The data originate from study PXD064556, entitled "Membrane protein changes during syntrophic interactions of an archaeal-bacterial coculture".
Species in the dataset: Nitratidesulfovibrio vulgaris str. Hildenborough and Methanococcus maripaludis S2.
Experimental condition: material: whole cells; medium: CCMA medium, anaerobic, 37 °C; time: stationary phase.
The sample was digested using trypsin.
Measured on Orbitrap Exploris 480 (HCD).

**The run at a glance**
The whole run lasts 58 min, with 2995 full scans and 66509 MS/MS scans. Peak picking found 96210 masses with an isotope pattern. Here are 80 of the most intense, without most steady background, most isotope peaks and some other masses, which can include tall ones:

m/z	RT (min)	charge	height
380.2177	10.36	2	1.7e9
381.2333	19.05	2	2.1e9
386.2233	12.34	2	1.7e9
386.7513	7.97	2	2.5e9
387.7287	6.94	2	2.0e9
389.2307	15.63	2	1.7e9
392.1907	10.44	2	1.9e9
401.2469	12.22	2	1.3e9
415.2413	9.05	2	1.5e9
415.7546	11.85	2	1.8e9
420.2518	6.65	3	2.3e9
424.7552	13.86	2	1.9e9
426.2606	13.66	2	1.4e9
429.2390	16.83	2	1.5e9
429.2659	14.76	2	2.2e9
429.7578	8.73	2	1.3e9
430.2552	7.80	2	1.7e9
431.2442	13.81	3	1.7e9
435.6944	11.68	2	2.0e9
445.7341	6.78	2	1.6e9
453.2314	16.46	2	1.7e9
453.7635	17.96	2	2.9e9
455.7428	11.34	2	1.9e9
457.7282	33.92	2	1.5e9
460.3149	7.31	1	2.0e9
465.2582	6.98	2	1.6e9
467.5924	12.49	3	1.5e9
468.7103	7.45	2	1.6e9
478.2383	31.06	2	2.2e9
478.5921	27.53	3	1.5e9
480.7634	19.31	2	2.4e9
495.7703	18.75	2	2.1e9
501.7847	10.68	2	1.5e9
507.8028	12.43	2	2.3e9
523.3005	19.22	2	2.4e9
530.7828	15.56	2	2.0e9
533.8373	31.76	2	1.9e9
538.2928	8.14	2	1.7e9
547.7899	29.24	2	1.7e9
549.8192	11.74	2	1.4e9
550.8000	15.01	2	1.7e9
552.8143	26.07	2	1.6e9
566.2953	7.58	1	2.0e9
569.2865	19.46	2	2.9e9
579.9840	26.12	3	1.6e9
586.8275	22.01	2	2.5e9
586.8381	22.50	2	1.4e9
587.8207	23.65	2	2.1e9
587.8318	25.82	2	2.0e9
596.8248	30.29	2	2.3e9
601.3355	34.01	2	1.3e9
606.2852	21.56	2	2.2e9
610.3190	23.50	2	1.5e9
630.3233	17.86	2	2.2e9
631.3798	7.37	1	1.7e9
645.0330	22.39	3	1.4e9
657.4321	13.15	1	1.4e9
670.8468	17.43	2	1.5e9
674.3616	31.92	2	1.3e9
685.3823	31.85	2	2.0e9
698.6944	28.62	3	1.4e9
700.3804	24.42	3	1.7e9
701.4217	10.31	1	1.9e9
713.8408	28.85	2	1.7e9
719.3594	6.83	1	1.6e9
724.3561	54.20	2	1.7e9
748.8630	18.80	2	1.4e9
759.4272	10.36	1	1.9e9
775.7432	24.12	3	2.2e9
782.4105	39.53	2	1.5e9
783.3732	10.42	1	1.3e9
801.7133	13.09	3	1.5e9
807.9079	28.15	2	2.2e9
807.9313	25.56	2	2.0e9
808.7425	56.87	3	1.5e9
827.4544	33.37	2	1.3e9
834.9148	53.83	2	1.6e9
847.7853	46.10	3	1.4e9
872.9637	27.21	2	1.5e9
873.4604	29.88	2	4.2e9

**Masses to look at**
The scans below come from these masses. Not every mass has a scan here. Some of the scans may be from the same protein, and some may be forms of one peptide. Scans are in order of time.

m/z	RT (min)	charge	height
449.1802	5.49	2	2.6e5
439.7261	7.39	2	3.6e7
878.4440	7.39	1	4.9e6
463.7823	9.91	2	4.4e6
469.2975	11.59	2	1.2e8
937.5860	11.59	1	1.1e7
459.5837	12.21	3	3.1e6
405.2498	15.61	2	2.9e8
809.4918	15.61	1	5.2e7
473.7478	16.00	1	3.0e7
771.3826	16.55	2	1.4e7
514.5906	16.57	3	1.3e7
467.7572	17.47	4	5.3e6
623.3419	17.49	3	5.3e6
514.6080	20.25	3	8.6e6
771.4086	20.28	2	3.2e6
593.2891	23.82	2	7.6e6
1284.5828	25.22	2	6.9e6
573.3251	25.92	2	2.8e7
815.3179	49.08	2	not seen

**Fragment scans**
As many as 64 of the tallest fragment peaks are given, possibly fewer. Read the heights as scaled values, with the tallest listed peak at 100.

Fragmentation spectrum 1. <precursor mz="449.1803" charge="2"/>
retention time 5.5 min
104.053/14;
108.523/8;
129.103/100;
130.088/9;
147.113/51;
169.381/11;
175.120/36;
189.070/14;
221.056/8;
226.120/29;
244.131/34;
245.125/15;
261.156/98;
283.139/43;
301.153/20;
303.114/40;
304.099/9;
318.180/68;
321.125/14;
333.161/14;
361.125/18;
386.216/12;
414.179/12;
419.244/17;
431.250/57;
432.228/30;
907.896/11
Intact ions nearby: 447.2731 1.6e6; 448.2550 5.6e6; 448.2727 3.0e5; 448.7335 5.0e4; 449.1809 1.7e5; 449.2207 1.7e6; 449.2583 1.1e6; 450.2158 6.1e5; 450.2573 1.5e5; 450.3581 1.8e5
Peak identities: -
Top candidate: unassigned

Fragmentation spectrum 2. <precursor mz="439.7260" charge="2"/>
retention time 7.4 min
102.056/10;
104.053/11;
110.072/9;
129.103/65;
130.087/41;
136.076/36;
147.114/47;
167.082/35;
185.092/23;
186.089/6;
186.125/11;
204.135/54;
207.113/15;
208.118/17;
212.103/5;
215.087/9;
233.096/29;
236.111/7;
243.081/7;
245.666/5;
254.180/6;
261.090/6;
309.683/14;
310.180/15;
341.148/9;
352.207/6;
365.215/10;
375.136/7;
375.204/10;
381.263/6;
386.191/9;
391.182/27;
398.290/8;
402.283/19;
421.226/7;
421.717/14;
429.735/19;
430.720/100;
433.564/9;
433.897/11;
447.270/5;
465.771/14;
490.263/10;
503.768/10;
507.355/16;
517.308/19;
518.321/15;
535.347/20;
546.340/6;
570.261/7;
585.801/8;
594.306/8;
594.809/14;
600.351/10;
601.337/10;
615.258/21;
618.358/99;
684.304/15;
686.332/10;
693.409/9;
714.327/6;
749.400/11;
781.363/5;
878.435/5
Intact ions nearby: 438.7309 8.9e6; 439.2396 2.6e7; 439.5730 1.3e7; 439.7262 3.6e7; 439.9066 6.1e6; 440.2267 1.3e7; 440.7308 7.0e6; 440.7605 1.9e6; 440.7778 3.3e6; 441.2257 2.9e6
Peak identities:
| m/z | ion |
|---|---|
| 102.056 | a1 |
| 104.053 | imm M |
| 129.103 | y1-H2O |
| 130.087 | y1-NH3 |
| 147.114 | y1 |
| 233.096 | a2 |
| 243.081 | b2-H2O |
| 261.090 | b2 |
| 309.683 | y5++ |
| 375.204 | y6++ |
| 402.283 | y3 |
| 430.720 | prec-H2O++ |
| 517.308 | y4 |
| 600.351 | y5-H2O |
| 601.337 | y5-NH3 |
| 615.258 | b5-H2O |
| 618.358 | y5 |
| 714.327 | b6-H2O |
| 749.400 | y6 |
Top candidate: EMTDRVK
How sure: 90%
Another precursor seems to contribute: KIRHPNEMYK, 3+, precursor 439.24. Ions: y2 310.180, b3 398.290, b4 535.347, y4 570.261, y5 684.304

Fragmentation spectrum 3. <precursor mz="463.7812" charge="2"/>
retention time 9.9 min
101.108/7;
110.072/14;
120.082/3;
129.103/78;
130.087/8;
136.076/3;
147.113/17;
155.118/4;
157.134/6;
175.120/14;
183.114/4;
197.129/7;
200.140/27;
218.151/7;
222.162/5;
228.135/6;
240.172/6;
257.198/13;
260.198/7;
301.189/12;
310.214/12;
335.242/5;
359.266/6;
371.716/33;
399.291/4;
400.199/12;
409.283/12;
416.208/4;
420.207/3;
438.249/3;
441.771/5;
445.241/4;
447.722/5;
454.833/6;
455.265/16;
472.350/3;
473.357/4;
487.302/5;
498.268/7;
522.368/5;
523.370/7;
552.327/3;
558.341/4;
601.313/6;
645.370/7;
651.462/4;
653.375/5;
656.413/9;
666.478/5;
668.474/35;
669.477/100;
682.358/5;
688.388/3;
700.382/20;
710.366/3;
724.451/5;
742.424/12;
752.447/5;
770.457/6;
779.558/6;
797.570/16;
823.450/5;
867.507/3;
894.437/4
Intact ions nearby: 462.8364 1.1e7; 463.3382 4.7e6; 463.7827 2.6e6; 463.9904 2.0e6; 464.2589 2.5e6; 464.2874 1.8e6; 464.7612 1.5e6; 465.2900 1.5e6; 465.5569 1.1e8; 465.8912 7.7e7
Peak identities:
| m/z | ion |
|---|---|
| 175.120 | y1 |
| 455.265 | prec-NH3++ |
| 552.327 | b5 |
| 653.375 | b6 |
| 656.413 | y6 |
| 724.451 | a7 |
| 752.447 | b7 |
| 770.457 | y7 |
Top candidate: RNPALTVR
How sure: 90%
Another precursor seems to contribute: NIVYHPGK, 2+, precursor 464.26. Ions: y1 147.113, b2 228.135, y3 301.189, y4 438.249, y5 601.313, y6 700.382

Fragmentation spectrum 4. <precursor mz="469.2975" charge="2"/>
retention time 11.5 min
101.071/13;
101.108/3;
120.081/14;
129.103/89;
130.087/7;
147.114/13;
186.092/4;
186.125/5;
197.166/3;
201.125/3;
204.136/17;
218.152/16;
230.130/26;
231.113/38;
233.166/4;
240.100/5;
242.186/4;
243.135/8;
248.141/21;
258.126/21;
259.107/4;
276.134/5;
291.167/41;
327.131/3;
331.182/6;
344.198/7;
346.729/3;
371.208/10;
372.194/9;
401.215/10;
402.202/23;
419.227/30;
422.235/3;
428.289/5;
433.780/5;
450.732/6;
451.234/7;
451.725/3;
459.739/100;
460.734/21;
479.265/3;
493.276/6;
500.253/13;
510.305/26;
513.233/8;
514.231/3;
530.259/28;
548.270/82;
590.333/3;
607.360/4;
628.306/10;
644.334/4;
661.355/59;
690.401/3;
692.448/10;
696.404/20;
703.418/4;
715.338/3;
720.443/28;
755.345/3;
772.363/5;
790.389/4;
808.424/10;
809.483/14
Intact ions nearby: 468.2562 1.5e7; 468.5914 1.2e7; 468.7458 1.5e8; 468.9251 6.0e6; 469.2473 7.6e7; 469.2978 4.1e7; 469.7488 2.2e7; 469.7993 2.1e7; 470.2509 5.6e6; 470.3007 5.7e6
Peak identities:
| m/z | ion |
|---|---|
| 101.108 | a1 |
| 201.125 | y2-NH3 |
| 218.152 | y2 |
| 242.186 | b2 |
| 428.289 | y4 |
| 493.276 | b5-NH3 |
| 510.305 | b5 |
| 590.333 | b6-NH3 |
| 607.360 | b6 |
| 692.448 | a7 |
| 696.404 | y7 |
| 703.418 | b7-NH3 |
| 720.443 | b7 |
| 809.483 | y8 |
Top candidate: KLGPNPIKA
How sure: 90%
Another precursor seems to contribute: QFIEQSGK, 2+, precursor 468.75. Ions: y1 147.114, y2 204.136, b2 276.134, y3 291.167, y4 419.227, y5 548.270, y6 661.355, y7 808.424

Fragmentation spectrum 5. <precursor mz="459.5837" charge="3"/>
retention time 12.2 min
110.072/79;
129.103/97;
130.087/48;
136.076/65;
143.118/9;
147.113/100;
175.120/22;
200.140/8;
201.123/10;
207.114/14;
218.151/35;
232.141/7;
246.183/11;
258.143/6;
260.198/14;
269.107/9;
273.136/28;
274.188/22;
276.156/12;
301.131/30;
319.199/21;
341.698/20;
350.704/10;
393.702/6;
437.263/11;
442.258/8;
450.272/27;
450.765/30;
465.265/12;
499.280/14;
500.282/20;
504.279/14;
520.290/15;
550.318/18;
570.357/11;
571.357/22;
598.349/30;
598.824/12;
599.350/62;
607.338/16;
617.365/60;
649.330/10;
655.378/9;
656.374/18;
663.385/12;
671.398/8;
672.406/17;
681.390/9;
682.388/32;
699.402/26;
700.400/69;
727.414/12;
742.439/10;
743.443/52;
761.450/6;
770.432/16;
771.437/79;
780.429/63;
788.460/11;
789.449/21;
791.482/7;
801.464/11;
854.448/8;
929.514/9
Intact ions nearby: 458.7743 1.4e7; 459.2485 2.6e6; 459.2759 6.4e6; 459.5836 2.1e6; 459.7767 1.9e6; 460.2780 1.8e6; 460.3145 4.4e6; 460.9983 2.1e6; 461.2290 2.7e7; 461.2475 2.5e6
Peak identities:
| m/z | ion |
|---|---|
| 129.103 | y1-H2O |
| 130.087 | y1-NH3 |
| 136.076 | imm Y |
| 147.113 | y1 |
| 246.183 | y2 |
| 465.265 | y8++ |
| 550.318 | y10++ |
| 598.824 | y11-NH3++ |
| 607.338 | y11++ |
| 727.414 | y6-NH3 |
| 801.464 | y7 |
| 929.514 | y8 |
Top candidate: YNGIQGNRVEVK
How sure: 99%
Another precursor seems to contribute: RVWGVTAK, 2+, precursor 458.77. Ions: y2 218.151, y3 319.199, b3 442.258, b4 499.280, b5 598.349, b6 699.402, b7 770.432

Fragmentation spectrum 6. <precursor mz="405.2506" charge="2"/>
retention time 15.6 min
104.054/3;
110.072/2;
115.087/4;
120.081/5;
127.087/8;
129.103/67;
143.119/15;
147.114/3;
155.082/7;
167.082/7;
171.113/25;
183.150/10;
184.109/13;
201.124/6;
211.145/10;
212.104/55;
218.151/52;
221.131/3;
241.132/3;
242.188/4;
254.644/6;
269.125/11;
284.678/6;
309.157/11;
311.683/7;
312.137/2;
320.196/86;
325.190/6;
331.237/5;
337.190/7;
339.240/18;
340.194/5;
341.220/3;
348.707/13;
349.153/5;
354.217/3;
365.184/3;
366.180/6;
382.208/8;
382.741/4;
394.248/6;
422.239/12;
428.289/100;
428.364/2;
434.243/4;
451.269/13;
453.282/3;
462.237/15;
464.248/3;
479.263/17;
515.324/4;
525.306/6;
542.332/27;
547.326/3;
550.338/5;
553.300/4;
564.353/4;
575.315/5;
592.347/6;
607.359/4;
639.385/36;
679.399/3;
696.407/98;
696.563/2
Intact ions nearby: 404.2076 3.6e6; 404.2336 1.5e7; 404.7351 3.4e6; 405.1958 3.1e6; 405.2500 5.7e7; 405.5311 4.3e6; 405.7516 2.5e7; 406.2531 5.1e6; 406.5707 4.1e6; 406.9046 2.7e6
Relative to scan 4, the neutral mass is about 128.09 Da lighter. Shared peaks include that scan's y2, y4 and y7. Shifted by that mass: scan 4's b5 to 382.208 (b4 here), b6 to 479.263 (b5 here), b7 to 592.347 (b6 here).
Peak identities:
| m/z | ion |
|---|---|
| 127.087 | internal GP-CO |
| 143.119 | a2 |
| 155.082 | internal GP |
| 171.113 | b2 |
| 183.150 | internal PI-CO |
| 184.109 | internal PN-CO |
| 201.124 | y2-NH3 |
| 211.145 | internal PI |
| 212.104 | internal PN |
| 218.151 | y2 |
| 242.188 | internal IK |
| 269.125 | internal GPN |
| 309.157 | internal PNP |
| 311.683 | y6-NH3++ |
| 320.196 | y6++ |
| 325.190 | internal NPI |
| 331.237 | y3 |
| 339.240 | internal PIK |
| 340.194 | y7-NH3++ |
| 348.707 | y7++ |
| 354.217 | a4 |
| 365.184 | b4-NH3 |
| 366.180 | internal GPNP |
| 382.208 | b4 |
| 422.239 | internal PNPI |
| 428.289 | y4 |
| 451.269 | a5 |
| 453.282 | internal NPIK |
| 462.237 | b5-NH3 |
| 479.263 | b5 |
| 525.306 | y5-NH3 |
| 542.332 | y5 |
| 550.338 | internal PNPIK |
| 564.353 | a6 |
| 592.347 | b6 |
| 639.385 | y6 |
| 696.407 | y7 |
Top candidate: LGPNPIKA
How sure: 99%

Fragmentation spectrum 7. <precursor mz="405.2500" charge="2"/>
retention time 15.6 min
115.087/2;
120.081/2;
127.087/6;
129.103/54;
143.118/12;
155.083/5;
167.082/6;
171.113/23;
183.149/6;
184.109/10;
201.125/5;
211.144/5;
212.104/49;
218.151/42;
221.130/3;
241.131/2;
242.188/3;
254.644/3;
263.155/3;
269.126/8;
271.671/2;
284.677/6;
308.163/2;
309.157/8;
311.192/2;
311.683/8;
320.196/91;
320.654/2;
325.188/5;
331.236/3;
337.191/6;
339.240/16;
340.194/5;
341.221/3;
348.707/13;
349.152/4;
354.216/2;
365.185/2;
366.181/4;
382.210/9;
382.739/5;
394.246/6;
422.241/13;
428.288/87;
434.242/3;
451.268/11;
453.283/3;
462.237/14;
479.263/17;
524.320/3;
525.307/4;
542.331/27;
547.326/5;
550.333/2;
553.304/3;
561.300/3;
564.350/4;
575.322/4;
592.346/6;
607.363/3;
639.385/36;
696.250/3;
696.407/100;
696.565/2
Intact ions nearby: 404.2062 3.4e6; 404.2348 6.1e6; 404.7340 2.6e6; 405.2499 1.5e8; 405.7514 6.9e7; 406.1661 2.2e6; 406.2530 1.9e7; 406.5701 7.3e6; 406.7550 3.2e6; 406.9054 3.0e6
Same precursor as scan 6 and at about the same time. Recurring here: that scan's y2, y3, y4, y5, y6, y6++, y7 and y7++.
Peak identities:
| m/z | ion |
|---|---|
| 127.087 | internal GP-CO |
| 143.118 | a2 |
| 155.083 | internal GP |
| 171.113 | b2 |
| 183.149 | internal PI-CO |
| 184.109 | internal PN-CO |
| 201.125 | y2-NH3 |
| 211.144 | internal PI |
| 212.104 | internal PN |
| 218.151 | y2 |
| 242.188 | internal IK |
| 263.155 | y5-NH3++ |
| 269.126 | internal GPN |
| 271.671 | y5++ |
| 309.157 | internal PNP |
| 311.683 | y6-NH3++ |
| 320.196 | y6++ |
| 325.188 | internal NPI |
| 331.236 | y3 |
| 339.240 | internal PIK |
| 340.194 | y7-NH3++ |
| 348.707 | y7++ |
| 354.216 | a4 |
| 365.185 | b4-NH3 |
| 366.181 | internal GPNP |
| 382.210 | b4 |
| 422.241 | internal PNPI |
| 428.288 | y4 |
| 451.268 | a5 |
| 453.283 | internal NPIK |
| 462.237 | b5-NH3 |
| 479.263 | b5 |
| 525.307 | y5-NH3 |
| 542.331 | y5 |
| 550.333 | internal PNPIK |
| 564.350 | a6 |
| 575.322 | b6-NH3 |
| 592.346 | b6 |
| 639.385 | y6 |
| 696.407 | y7 |
Top candidate: LGPNPIKA
How sure: 99%

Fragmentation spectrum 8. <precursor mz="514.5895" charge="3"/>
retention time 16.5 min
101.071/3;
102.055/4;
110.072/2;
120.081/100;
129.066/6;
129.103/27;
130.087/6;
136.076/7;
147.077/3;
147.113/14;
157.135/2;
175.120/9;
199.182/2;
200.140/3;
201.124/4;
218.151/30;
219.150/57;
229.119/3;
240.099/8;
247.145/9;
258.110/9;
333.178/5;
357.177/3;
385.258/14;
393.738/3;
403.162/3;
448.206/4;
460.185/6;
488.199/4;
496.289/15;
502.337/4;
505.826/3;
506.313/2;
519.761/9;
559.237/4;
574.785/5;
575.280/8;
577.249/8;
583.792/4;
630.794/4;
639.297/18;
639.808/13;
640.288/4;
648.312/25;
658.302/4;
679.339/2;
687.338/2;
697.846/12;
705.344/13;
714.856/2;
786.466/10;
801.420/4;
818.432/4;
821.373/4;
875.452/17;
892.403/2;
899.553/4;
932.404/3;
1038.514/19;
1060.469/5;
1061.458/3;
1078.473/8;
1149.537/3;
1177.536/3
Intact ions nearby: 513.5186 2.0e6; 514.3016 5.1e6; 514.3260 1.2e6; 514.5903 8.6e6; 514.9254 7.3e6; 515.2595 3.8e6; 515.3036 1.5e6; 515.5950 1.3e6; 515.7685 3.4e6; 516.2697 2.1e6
Peak identities:
| m/z | ion |
|---|---|
| 101.071 | imm Q |
| 102.055 | imm E |
| 120.081 | imm F |
| 129.103 | y1-H2O |
| 130.087 | y1-NH3 |
| 136.076 | imm Y |
| 147.113 | y1 |
| 200.140 | y2-H2O |
| 201.124 | y2-NH3 |
| 218.151 | y2 |
| 219.150 | a2 |
| 229.119 | internal VE |
| 240.099 | internal EQ-H2O |
| 247.145 | b2 |
| 258.110 | internal EQ |
| 333.178 | y3 |
| 357.177 | internal VEQ |
| 448.206 | y4 |
| 488.199 | internal KEDD |
| 519.761 | y9++ |
| 559.237 | y5-H2O |
| 574.785 | y10-H2O++ |
| 575.280 | y10-NH3++ |
| 577.249 | y5 |
| 583.792 | y10++ |
| 648.312 | y11++ |
| 687.338 | y6-H2O |
| 697.846 | y12++ |
| 705.344 | y6 |
| 818.432 | y7 |
| 875.452 | y8 |
| 1038.514 | y9 |
| 1149.537 | y10-NH3 |
Top candidate: FVEQYGIKEDDAK
How sure: 99%

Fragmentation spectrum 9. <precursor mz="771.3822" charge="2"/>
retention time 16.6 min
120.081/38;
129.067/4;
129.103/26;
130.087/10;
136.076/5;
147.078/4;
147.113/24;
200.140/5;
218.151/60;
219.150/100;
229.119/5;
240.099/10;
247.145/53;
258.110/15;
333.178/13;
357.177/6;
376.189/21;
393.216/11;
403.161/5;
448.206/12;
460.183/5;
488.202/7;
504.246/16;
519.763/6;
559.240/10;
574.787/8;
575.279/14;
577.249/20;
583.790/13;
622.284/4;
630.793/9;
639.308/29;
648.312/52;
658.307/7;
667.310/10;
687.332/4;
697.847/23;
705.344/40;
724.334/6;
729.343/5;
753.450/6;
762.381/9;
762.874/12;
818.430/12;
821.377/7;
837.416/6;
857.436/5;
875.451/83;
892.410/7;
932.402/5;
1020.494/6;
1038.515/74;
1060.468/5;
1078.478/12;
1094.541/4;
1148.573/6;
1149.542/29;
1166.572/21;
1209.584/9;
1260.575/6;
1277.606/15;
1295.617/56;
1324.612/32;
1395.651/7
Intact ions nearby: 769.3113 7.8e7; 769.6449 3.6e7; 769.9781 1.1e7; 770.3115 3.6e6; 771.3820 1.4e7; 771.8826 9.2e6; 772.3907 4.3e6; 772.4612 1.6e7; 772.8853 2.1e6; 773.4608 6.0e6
Same neutral mass as scan 8, in a different charge state and at about the same time. Recurring here: scan 8's y6, y7, y8, y9, y9++, y10++, y11++ and y12++.
Peak identities:
| m/z | ion |
|---|---|
| 120.081 | imm F |
| 129.103 | y1-H2O |
| 130.087 | y1-NH3 |
| 136.076 | imm Y |
| 147.113 | y1 |
| 200.140 | y2-H2O |
| 218.151 | y2 |
| 219.150 | a2 |
| 229.119 | internal VE |
| 240.099 | internal EQ-H2O |
| 247.145 | b2 |
| 258.110 | internal EQ |
| 333.178 | y3 |
| 357.177 | internal VEQ |
| 376.189 | b3 |
| 448.206 | y4 |
| 488.202 | internal KEDD |
| 504.246 | b4 |
| 519.763 | y9++ |
| 559.240 | y5-H2O |
| 574.787 | y10-H2O++ |
| 575.279 | y10-NH3++ |
| 577.249 | y5 |
| 583.790 | y10++ |
| 639.308 | y11-H2O++ |
| 648.312 | y11++ |
| 667.310 | b5 |
| 687.332 | y6-H2O |
| 697.847 | y12++ |
| 705.344 | y6 |
| 724.334 | b6 |
| 762.381 | prec-H2O++ |
| 762.874 | prec-NH3++ |
| 818.430 | y7 |
| 837.416 | b7 |
| 857.436 | y8-H2O |
| 875.451 | y8 |
| 1038.515 | y9 |
| 1148.573 | y10-H2O |
| 1149.542 | y10-NH3 |
| 1166.572 | y10 |
| 1209.584 | b10 |
| 1277.606 | y11-H2O |
| 1295.617 | y11 |
| 1324.612 | b11 |
| 1395.651 | b12 |
Top candidate: FVEQYGIKEDDAK
How sure: 99%

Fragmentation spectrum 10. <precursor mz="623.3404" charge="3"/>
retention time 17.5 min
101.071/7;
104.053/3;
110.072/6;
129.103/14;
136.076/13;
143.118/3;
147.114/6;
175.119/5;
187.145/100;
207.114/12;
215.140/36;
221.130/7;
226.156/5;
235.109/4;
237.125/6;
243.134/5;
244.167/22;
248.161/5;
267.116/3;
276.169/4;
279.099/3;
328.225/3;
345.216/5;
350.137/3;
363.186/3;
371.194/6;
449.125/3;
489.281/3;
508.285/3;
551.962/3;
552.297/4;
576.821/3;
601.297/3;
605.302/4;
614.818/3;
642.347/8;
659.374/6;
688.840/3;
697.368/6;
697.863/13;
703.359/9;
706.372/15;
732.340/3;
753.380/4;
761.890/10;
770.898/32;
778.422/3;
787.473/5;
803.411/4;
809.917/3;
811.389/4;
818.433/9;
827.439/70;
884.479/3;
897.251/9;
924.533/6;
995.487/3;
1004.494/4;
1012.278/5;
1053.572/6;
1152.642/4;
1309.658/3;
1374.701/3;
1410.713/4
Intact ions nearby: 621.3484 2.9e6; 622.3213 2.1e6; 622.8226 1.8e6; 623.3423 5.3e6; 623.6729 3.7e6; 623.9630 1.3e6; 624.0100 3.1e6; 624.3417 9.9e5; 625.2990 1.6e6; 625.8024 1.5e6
Peak identities:
| m/z | ion |
|---|---|
| 101.071 | imm Q |
| 104.053 | imm M |
| 110.072 | imm H |
| 129.103 | y1-H2O |
| 147.114 | y1 |
| 187.145 | a2 |
| 215.140 | b2 |
| 226.156 | y2-H2O |
| 243.134 | internal IE |
| 244.167 | y2 |
| 328.225 | b3 |
| 345.216 | y3 |
| 371.194 | internal IEQ |
| 551.962 | y14+++ |
| 552.297 | y14+++ iso1 |
| 576.821 | y10++ |
| 642.347 | y11++ |
| 659.374 | y6 |
| 697.368 | y12-H2O++ |
| 697.863 | y12-NH3++ |
| 706.372 | y12++ |
| 761.890 | y13-H2O++ |
| 770.898 | y13++ |
| 787.473 | y7 |
| 818.433 | y14-H2O++ |
| 827.439 | y14++ |
| 924.533 | y8 |
| 1053.572 | y9 |
| 1152.642 | y10 |
Top candidate: TIIEQMVEHKGEKTPK
How sure: 99%

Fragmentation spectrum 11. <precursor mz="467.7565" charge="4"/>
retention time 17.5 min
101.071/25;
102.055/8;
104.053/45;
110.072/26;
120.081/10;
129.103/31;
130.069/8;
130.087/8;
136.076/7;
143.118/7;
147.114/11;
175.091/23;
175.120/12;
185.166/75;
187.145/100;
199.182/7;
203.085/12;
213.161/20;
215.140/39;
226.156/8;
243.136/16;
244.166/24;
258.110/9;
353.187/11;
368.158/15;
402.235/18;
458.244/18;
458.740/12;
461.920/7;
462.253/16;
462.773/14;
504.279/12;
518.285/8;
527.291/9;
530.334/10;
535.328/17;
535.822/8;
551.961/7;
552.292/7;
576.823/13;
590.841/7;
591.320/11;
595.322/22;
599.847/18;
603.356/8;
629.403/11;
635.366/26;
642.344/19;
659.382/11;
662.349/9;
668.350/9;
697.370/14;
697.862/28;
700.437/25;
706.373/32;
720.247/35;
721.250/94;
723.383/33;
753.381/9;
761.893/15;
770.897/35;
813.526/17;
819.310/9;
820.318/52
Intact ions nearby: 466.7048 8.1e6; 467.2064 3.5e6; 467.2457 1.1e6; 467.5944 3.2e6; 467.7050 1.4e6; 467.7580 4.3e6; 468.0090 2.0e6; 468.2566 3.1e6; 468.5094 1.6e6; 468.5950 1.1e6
Same neutral mass as scan 10, at another charge and at about the same time. Recurring here: scan 10's y1, y2, y6, y10++, y11++, y12++, y13++ and y14+++.
Peak identities:
| m/z | ion |
|---|---|
| 101.071 | imm Q |
| 102.055 | imm E |
| 104.053 | imm M |
| 110.072 | imm H |
| 129.103 | y1-H2O |
| 130.087 | y1-NH3 |
| 147.114 | y1 |
| 187.145 | a2 |
| 215.140 | b2 |
| 226.156 | y2-H2O |
| 244.166 | y2 |
| 462.773 | y8++ |
| 518.285 | y9-H2O++ |
| 527.291 | y9++ |
| 551.961 | y14+++ |
| 552.292 | y14+++ iso1 |
| 576.823 | y10++ |
| 642.344 | y11++ |
| 659.382 | y6 |
| 697.370 | y12-H2O++ |
| 697.862 | y12-NH3++ |
| 706.373 | y12++ |
| 761.893 | y13-H2O++ |
| 770.897 | y13++ |
Top candidate: TIIEQMVEHKGEKTPK
How sure: 99%

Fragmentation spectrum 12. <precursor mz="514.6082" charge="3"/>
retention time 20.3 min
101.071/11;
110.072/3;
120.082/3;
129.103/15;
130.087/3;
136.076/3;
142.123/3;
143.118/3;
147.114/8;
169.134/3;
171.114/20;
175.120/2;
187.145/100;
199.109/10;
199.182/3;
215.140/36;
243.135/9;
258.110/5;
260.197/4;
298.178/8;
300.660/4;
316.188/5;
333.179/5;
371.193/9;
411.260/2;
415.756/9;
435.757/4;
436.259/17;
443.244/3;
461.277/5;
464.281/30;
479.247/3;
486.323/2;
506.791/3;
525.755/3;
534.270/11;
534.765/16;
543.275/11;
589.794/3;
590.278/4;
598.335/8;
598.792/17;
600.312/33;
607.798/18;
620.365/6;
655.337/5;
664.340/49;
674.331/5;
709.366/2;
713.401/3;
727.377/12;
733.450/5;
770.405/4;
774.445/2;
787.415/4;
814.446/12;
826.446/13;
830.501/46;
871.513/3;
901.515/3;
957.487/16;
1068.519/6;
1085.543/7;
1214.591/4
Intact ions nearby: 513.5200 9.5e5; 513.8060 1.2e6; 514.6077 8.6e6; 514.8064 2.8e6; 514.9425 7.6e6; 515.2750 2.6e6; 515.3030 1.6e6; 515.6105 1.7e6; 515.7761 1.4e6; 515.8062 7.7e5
Against scan 11, the neutral mass is about 326.19 Da lighter. Recurring here: that scan's b2 and y1. Moved by the same mass, divided by the ion's charge: scan 11's y6 to 333.179 (y3 here), y11++ to 479.247 (y8++ here), y12++ to 543.275 (y9++ here), y13++ to 607.798 (y10++ here).
Peak identities:
| m/z | ion |
|---|---|
| 101.071 | imm Q |
| 110.072 | imm H |
| 129.103 | y1-H2O |
| 130.087 | y1-NH3 |
| 147.114 | y1 |
| 187.145 | a2 |
| 215.140 | b2 |
| 243.135 | internal IE |
| 258.110 | internal EQ |
| 333.179 | y3 |
| 371.193 | internal IEQ |
| 461.277 | y4 |
| 479.247 | y8++ |
| 534.270 | y9-H2O++ |
| 534.765 | y9-NH3++ |
| 543.275 | y9++ |
| 598.335 | y5 |
| 598.792 | y10-H2O++ |
| 607.798 | y10++ |
| 655.337 | y11-H2O++ |
| 664.340 | y11++ |
| 709.366 | y6-H2O |
| 727.377 | y6 |
| 826.446 | y7 |
| 957.487 | y8 |
| 1068.519 | y9-NH3 |
| 1085.543 | y9 |
| 1214.591 | y10 |
Top candidate: TIIEQMVEHKGEK
How sure: 99%

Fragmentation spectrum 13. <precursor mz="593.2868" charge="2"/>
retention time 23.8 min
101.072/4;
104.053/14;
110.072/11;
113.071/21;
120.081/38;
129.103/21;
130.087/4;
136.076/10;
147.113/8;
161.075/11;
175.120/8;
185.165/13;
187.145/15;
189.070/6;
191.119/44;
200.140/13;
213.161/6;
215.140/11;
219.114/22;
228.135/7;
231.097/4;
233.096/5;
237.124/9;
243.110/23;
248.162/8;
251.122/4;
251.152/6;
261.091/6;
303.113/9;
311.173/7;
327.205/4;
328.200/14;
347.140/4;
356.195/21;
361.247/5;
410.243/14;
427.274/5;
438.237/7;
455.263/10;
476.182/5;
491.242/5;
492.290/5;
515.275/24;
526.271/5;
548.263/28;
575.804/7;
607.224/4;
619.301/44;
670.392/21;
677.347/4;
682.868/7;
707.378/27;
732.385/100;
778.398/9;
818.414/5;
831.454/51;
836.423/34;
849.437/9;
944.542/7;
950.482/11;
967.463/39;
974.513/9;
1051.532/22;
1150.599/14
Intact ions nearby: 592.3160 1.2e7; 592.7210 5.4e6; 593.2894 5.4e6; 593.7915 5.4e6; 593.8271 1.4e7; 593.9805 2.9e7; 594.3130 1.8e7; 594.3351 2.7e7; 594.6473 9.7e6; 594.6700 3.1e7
Peak identities:
| m/z | ion |
|---|---|
| 101.072 | imm Q |
| 104.053 | imm M |
| 120.081 | imm F |
| 129.103 | y1-H2O |
| 130.087 | y1-NH3 |
| 147.113 | y1 |
| 191.119 | a2 |
| 219.114 | b2 |
| 248.162 | y2 |
| 347.140 | internal SQM |
| 361.247 | y3 |
| 476.182 | internal MESQ |
| 492.290 | y4 |
| 707.378 | y6 |
| 818.414 | y7-H2O |
| 836.423 | y7 |
| 967.463 | y8 |
Top candidate: AFMESQMITK
How sure: 99%
Another precursor seems to contribute: GANLVIAGGMGAR, 2+, precursor 593.82. Ions: y1 175.120, b3 243.110, b4 356.195, b5 455.263, y5 491.242, y6 548.263, y7 619.301, y8 732.385, y9 831.454, y10 944.542

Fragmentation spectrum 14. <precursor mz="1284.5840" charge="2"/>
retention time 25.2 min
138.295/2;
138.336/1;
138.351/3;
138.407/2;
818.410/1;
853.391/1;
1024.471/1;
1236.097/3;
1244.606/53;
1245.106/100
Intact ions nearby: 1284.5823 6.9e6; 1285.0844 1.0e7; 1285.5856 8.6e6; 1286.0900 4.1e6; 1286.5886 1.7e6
Peak identities: -
Top candidate: unidentified

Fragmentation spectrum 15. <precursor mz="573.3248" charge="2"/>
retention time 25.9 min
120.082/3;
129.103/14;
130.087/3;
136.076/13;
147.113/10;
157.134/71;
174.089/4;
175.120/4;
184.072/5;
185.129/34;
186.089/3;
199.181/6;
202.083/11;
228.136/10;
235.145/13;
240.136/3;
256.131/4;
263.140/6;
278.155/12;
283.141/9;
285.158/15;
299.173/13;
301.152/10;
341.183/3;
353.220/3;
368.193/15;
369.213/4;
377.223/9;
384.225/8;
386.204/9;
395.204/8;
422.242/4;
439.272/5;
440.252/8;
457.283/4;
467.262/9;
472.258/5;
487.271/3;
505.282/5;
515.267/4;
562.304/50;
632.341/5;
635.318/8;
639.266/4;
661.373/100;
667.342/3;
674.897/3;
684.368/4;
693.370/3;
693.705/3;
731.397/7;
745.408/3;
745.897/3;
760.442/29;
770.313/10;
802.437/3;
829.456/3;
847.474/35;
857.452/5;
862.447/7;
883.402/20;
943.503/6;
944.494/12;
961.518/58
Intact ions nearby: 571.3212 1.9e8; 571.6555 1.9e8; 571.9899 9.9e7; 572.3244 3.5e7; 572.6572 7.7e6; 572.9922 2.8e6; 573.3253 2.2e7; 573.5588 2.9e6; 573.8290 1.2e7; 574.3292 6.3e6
Peak identities:
| m/z | ion |
|---|---|
| 129.103 | y1-H2O |
| 130.087 | y1-NH3 |
| 147.113 | y1 |
| 157.134 | a2 |
| 174.089 | internal NS-CO |
| 184.072 | internal NS-H2O |
| 185.129 | b2 |
| 186.089 | internal GQ |
| 202.083 | internal NS |
| 228.136 | internal LN |
| 278.155 | y2 |
| 283.141 | internal NSV-H2O |
| 285.158 | internal VGQ |
| 299.173 | b3 |
| 301.152 | internal NSV |
| 368.193 | b4-H2O |
| 377.223 | y3 |
| 384.225 | internal VVGQ |
| 386.204 | b4 |
| 467.262 | b5-H2O |
| 472.258 | y9-H2O++ |
| 487.271 | y4-H2O |
| 505.282 | y4 |
| 562.304 | y5 |
| 661.373 | y6 |
| 760.442 | y7 |
| 829.456 | y8-H2O |
| 847.474 | y8 |
| 943.503 | y9-H2O |
| 944.494 | y9-NH3 |
| 961.518 | y9 |
Top candidate: ALNSVVGQVMK
How sure: 99%

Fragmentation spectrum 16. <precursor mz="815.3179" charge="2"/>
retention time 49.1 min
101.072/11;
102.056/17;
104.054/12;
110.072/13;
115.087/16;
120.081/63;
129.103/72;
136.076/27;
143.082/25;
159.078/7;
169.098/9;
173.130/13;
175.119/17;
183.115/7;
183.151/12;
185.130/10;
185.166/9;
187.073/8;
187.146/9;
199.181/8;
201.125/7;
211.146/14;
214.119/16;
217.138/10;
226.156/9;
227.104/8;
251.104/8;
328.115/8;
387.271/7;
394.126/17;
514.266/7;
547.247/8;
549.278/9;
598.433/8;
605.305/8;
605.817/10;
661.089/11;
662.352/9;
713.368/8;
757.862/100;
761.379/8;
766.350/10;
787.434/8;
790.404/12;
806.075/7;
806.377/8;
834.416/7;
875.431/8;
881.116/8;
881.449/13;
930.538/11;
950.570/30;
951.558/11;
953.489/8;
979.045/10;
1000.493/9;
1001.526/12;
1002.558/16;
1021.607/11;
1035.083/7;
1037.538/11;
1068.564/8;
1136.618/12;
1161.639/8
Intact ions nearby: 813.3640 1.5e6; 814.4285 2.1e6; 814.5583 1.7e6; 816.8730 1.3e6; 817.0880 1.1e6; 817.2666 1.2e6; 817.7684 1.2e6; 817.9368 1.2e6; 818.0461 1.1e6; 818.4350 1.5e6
Peak identities: -
Top candidate: no reliable match

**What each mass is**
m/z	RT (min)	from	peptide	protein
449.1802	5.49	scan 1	unassigned	-
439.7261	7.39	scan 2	EMTDRVK	vhuD
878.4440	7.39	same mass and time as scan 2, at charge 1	EMTDRVK	vhuD
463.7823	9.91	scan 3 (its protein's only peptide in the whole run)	RNPALTVR	Protein phosphatase, putative (Q72FG8) (rests on one peptide)
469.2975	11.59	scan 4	KLGPNPIKA	vhuD
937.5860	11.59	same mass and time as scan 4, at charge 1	KLGPNPIKA	vhuD
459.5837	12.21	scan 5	YNGIQGNRVEVK	gatB
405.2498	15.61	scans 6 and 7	LGPNPIKA	vhuD
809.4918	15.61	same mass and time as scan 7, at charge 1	LGPNPIKA	vhuD
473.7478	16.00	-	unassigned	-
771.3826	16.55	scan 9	FVEQYGIKEDDAK	gatB
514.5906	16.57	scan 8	FVEQYGIKEDDAK	gatB
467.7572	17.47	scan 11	TIIEQMVEHKGEKTPK	gatB
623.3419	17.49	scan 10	TIIEQMVEHKGEKTPK	gatB
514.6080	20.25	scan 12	TIIEQMVEHKGEK	gatB
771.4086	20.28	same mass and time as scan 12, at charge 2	TIIEQMVEHKGEK	gatB
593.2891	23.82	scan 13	AFMESQMITK	gatB
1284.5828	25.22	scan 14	unassigned	-
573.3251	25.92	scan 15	ALNSVVGQVMK	gatB
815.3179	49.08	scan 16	unassigned	-

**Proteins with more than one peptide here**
- Scans 2, 4, 6 and 7: 3 peptides of F420-non-reducing hydrogenase vhu iron-sulfur subunit D (vhuD, Q6LWL3, Methanococcus maripaludis). These scans cover residues 119-134 of its 134 residues.
- Scans 5, 8, 9, 10, 11, 12, 13 and 15: 6 peptides of Aspartyl/glutamyl-tRNA(Asn/Gln) amidotransferase subunit B (gatB, P61350, Methanococcus maripaludis). These scans cover residues 190-201, 236-245, 292-304, 381-396 and 438-448 of its 469 residues.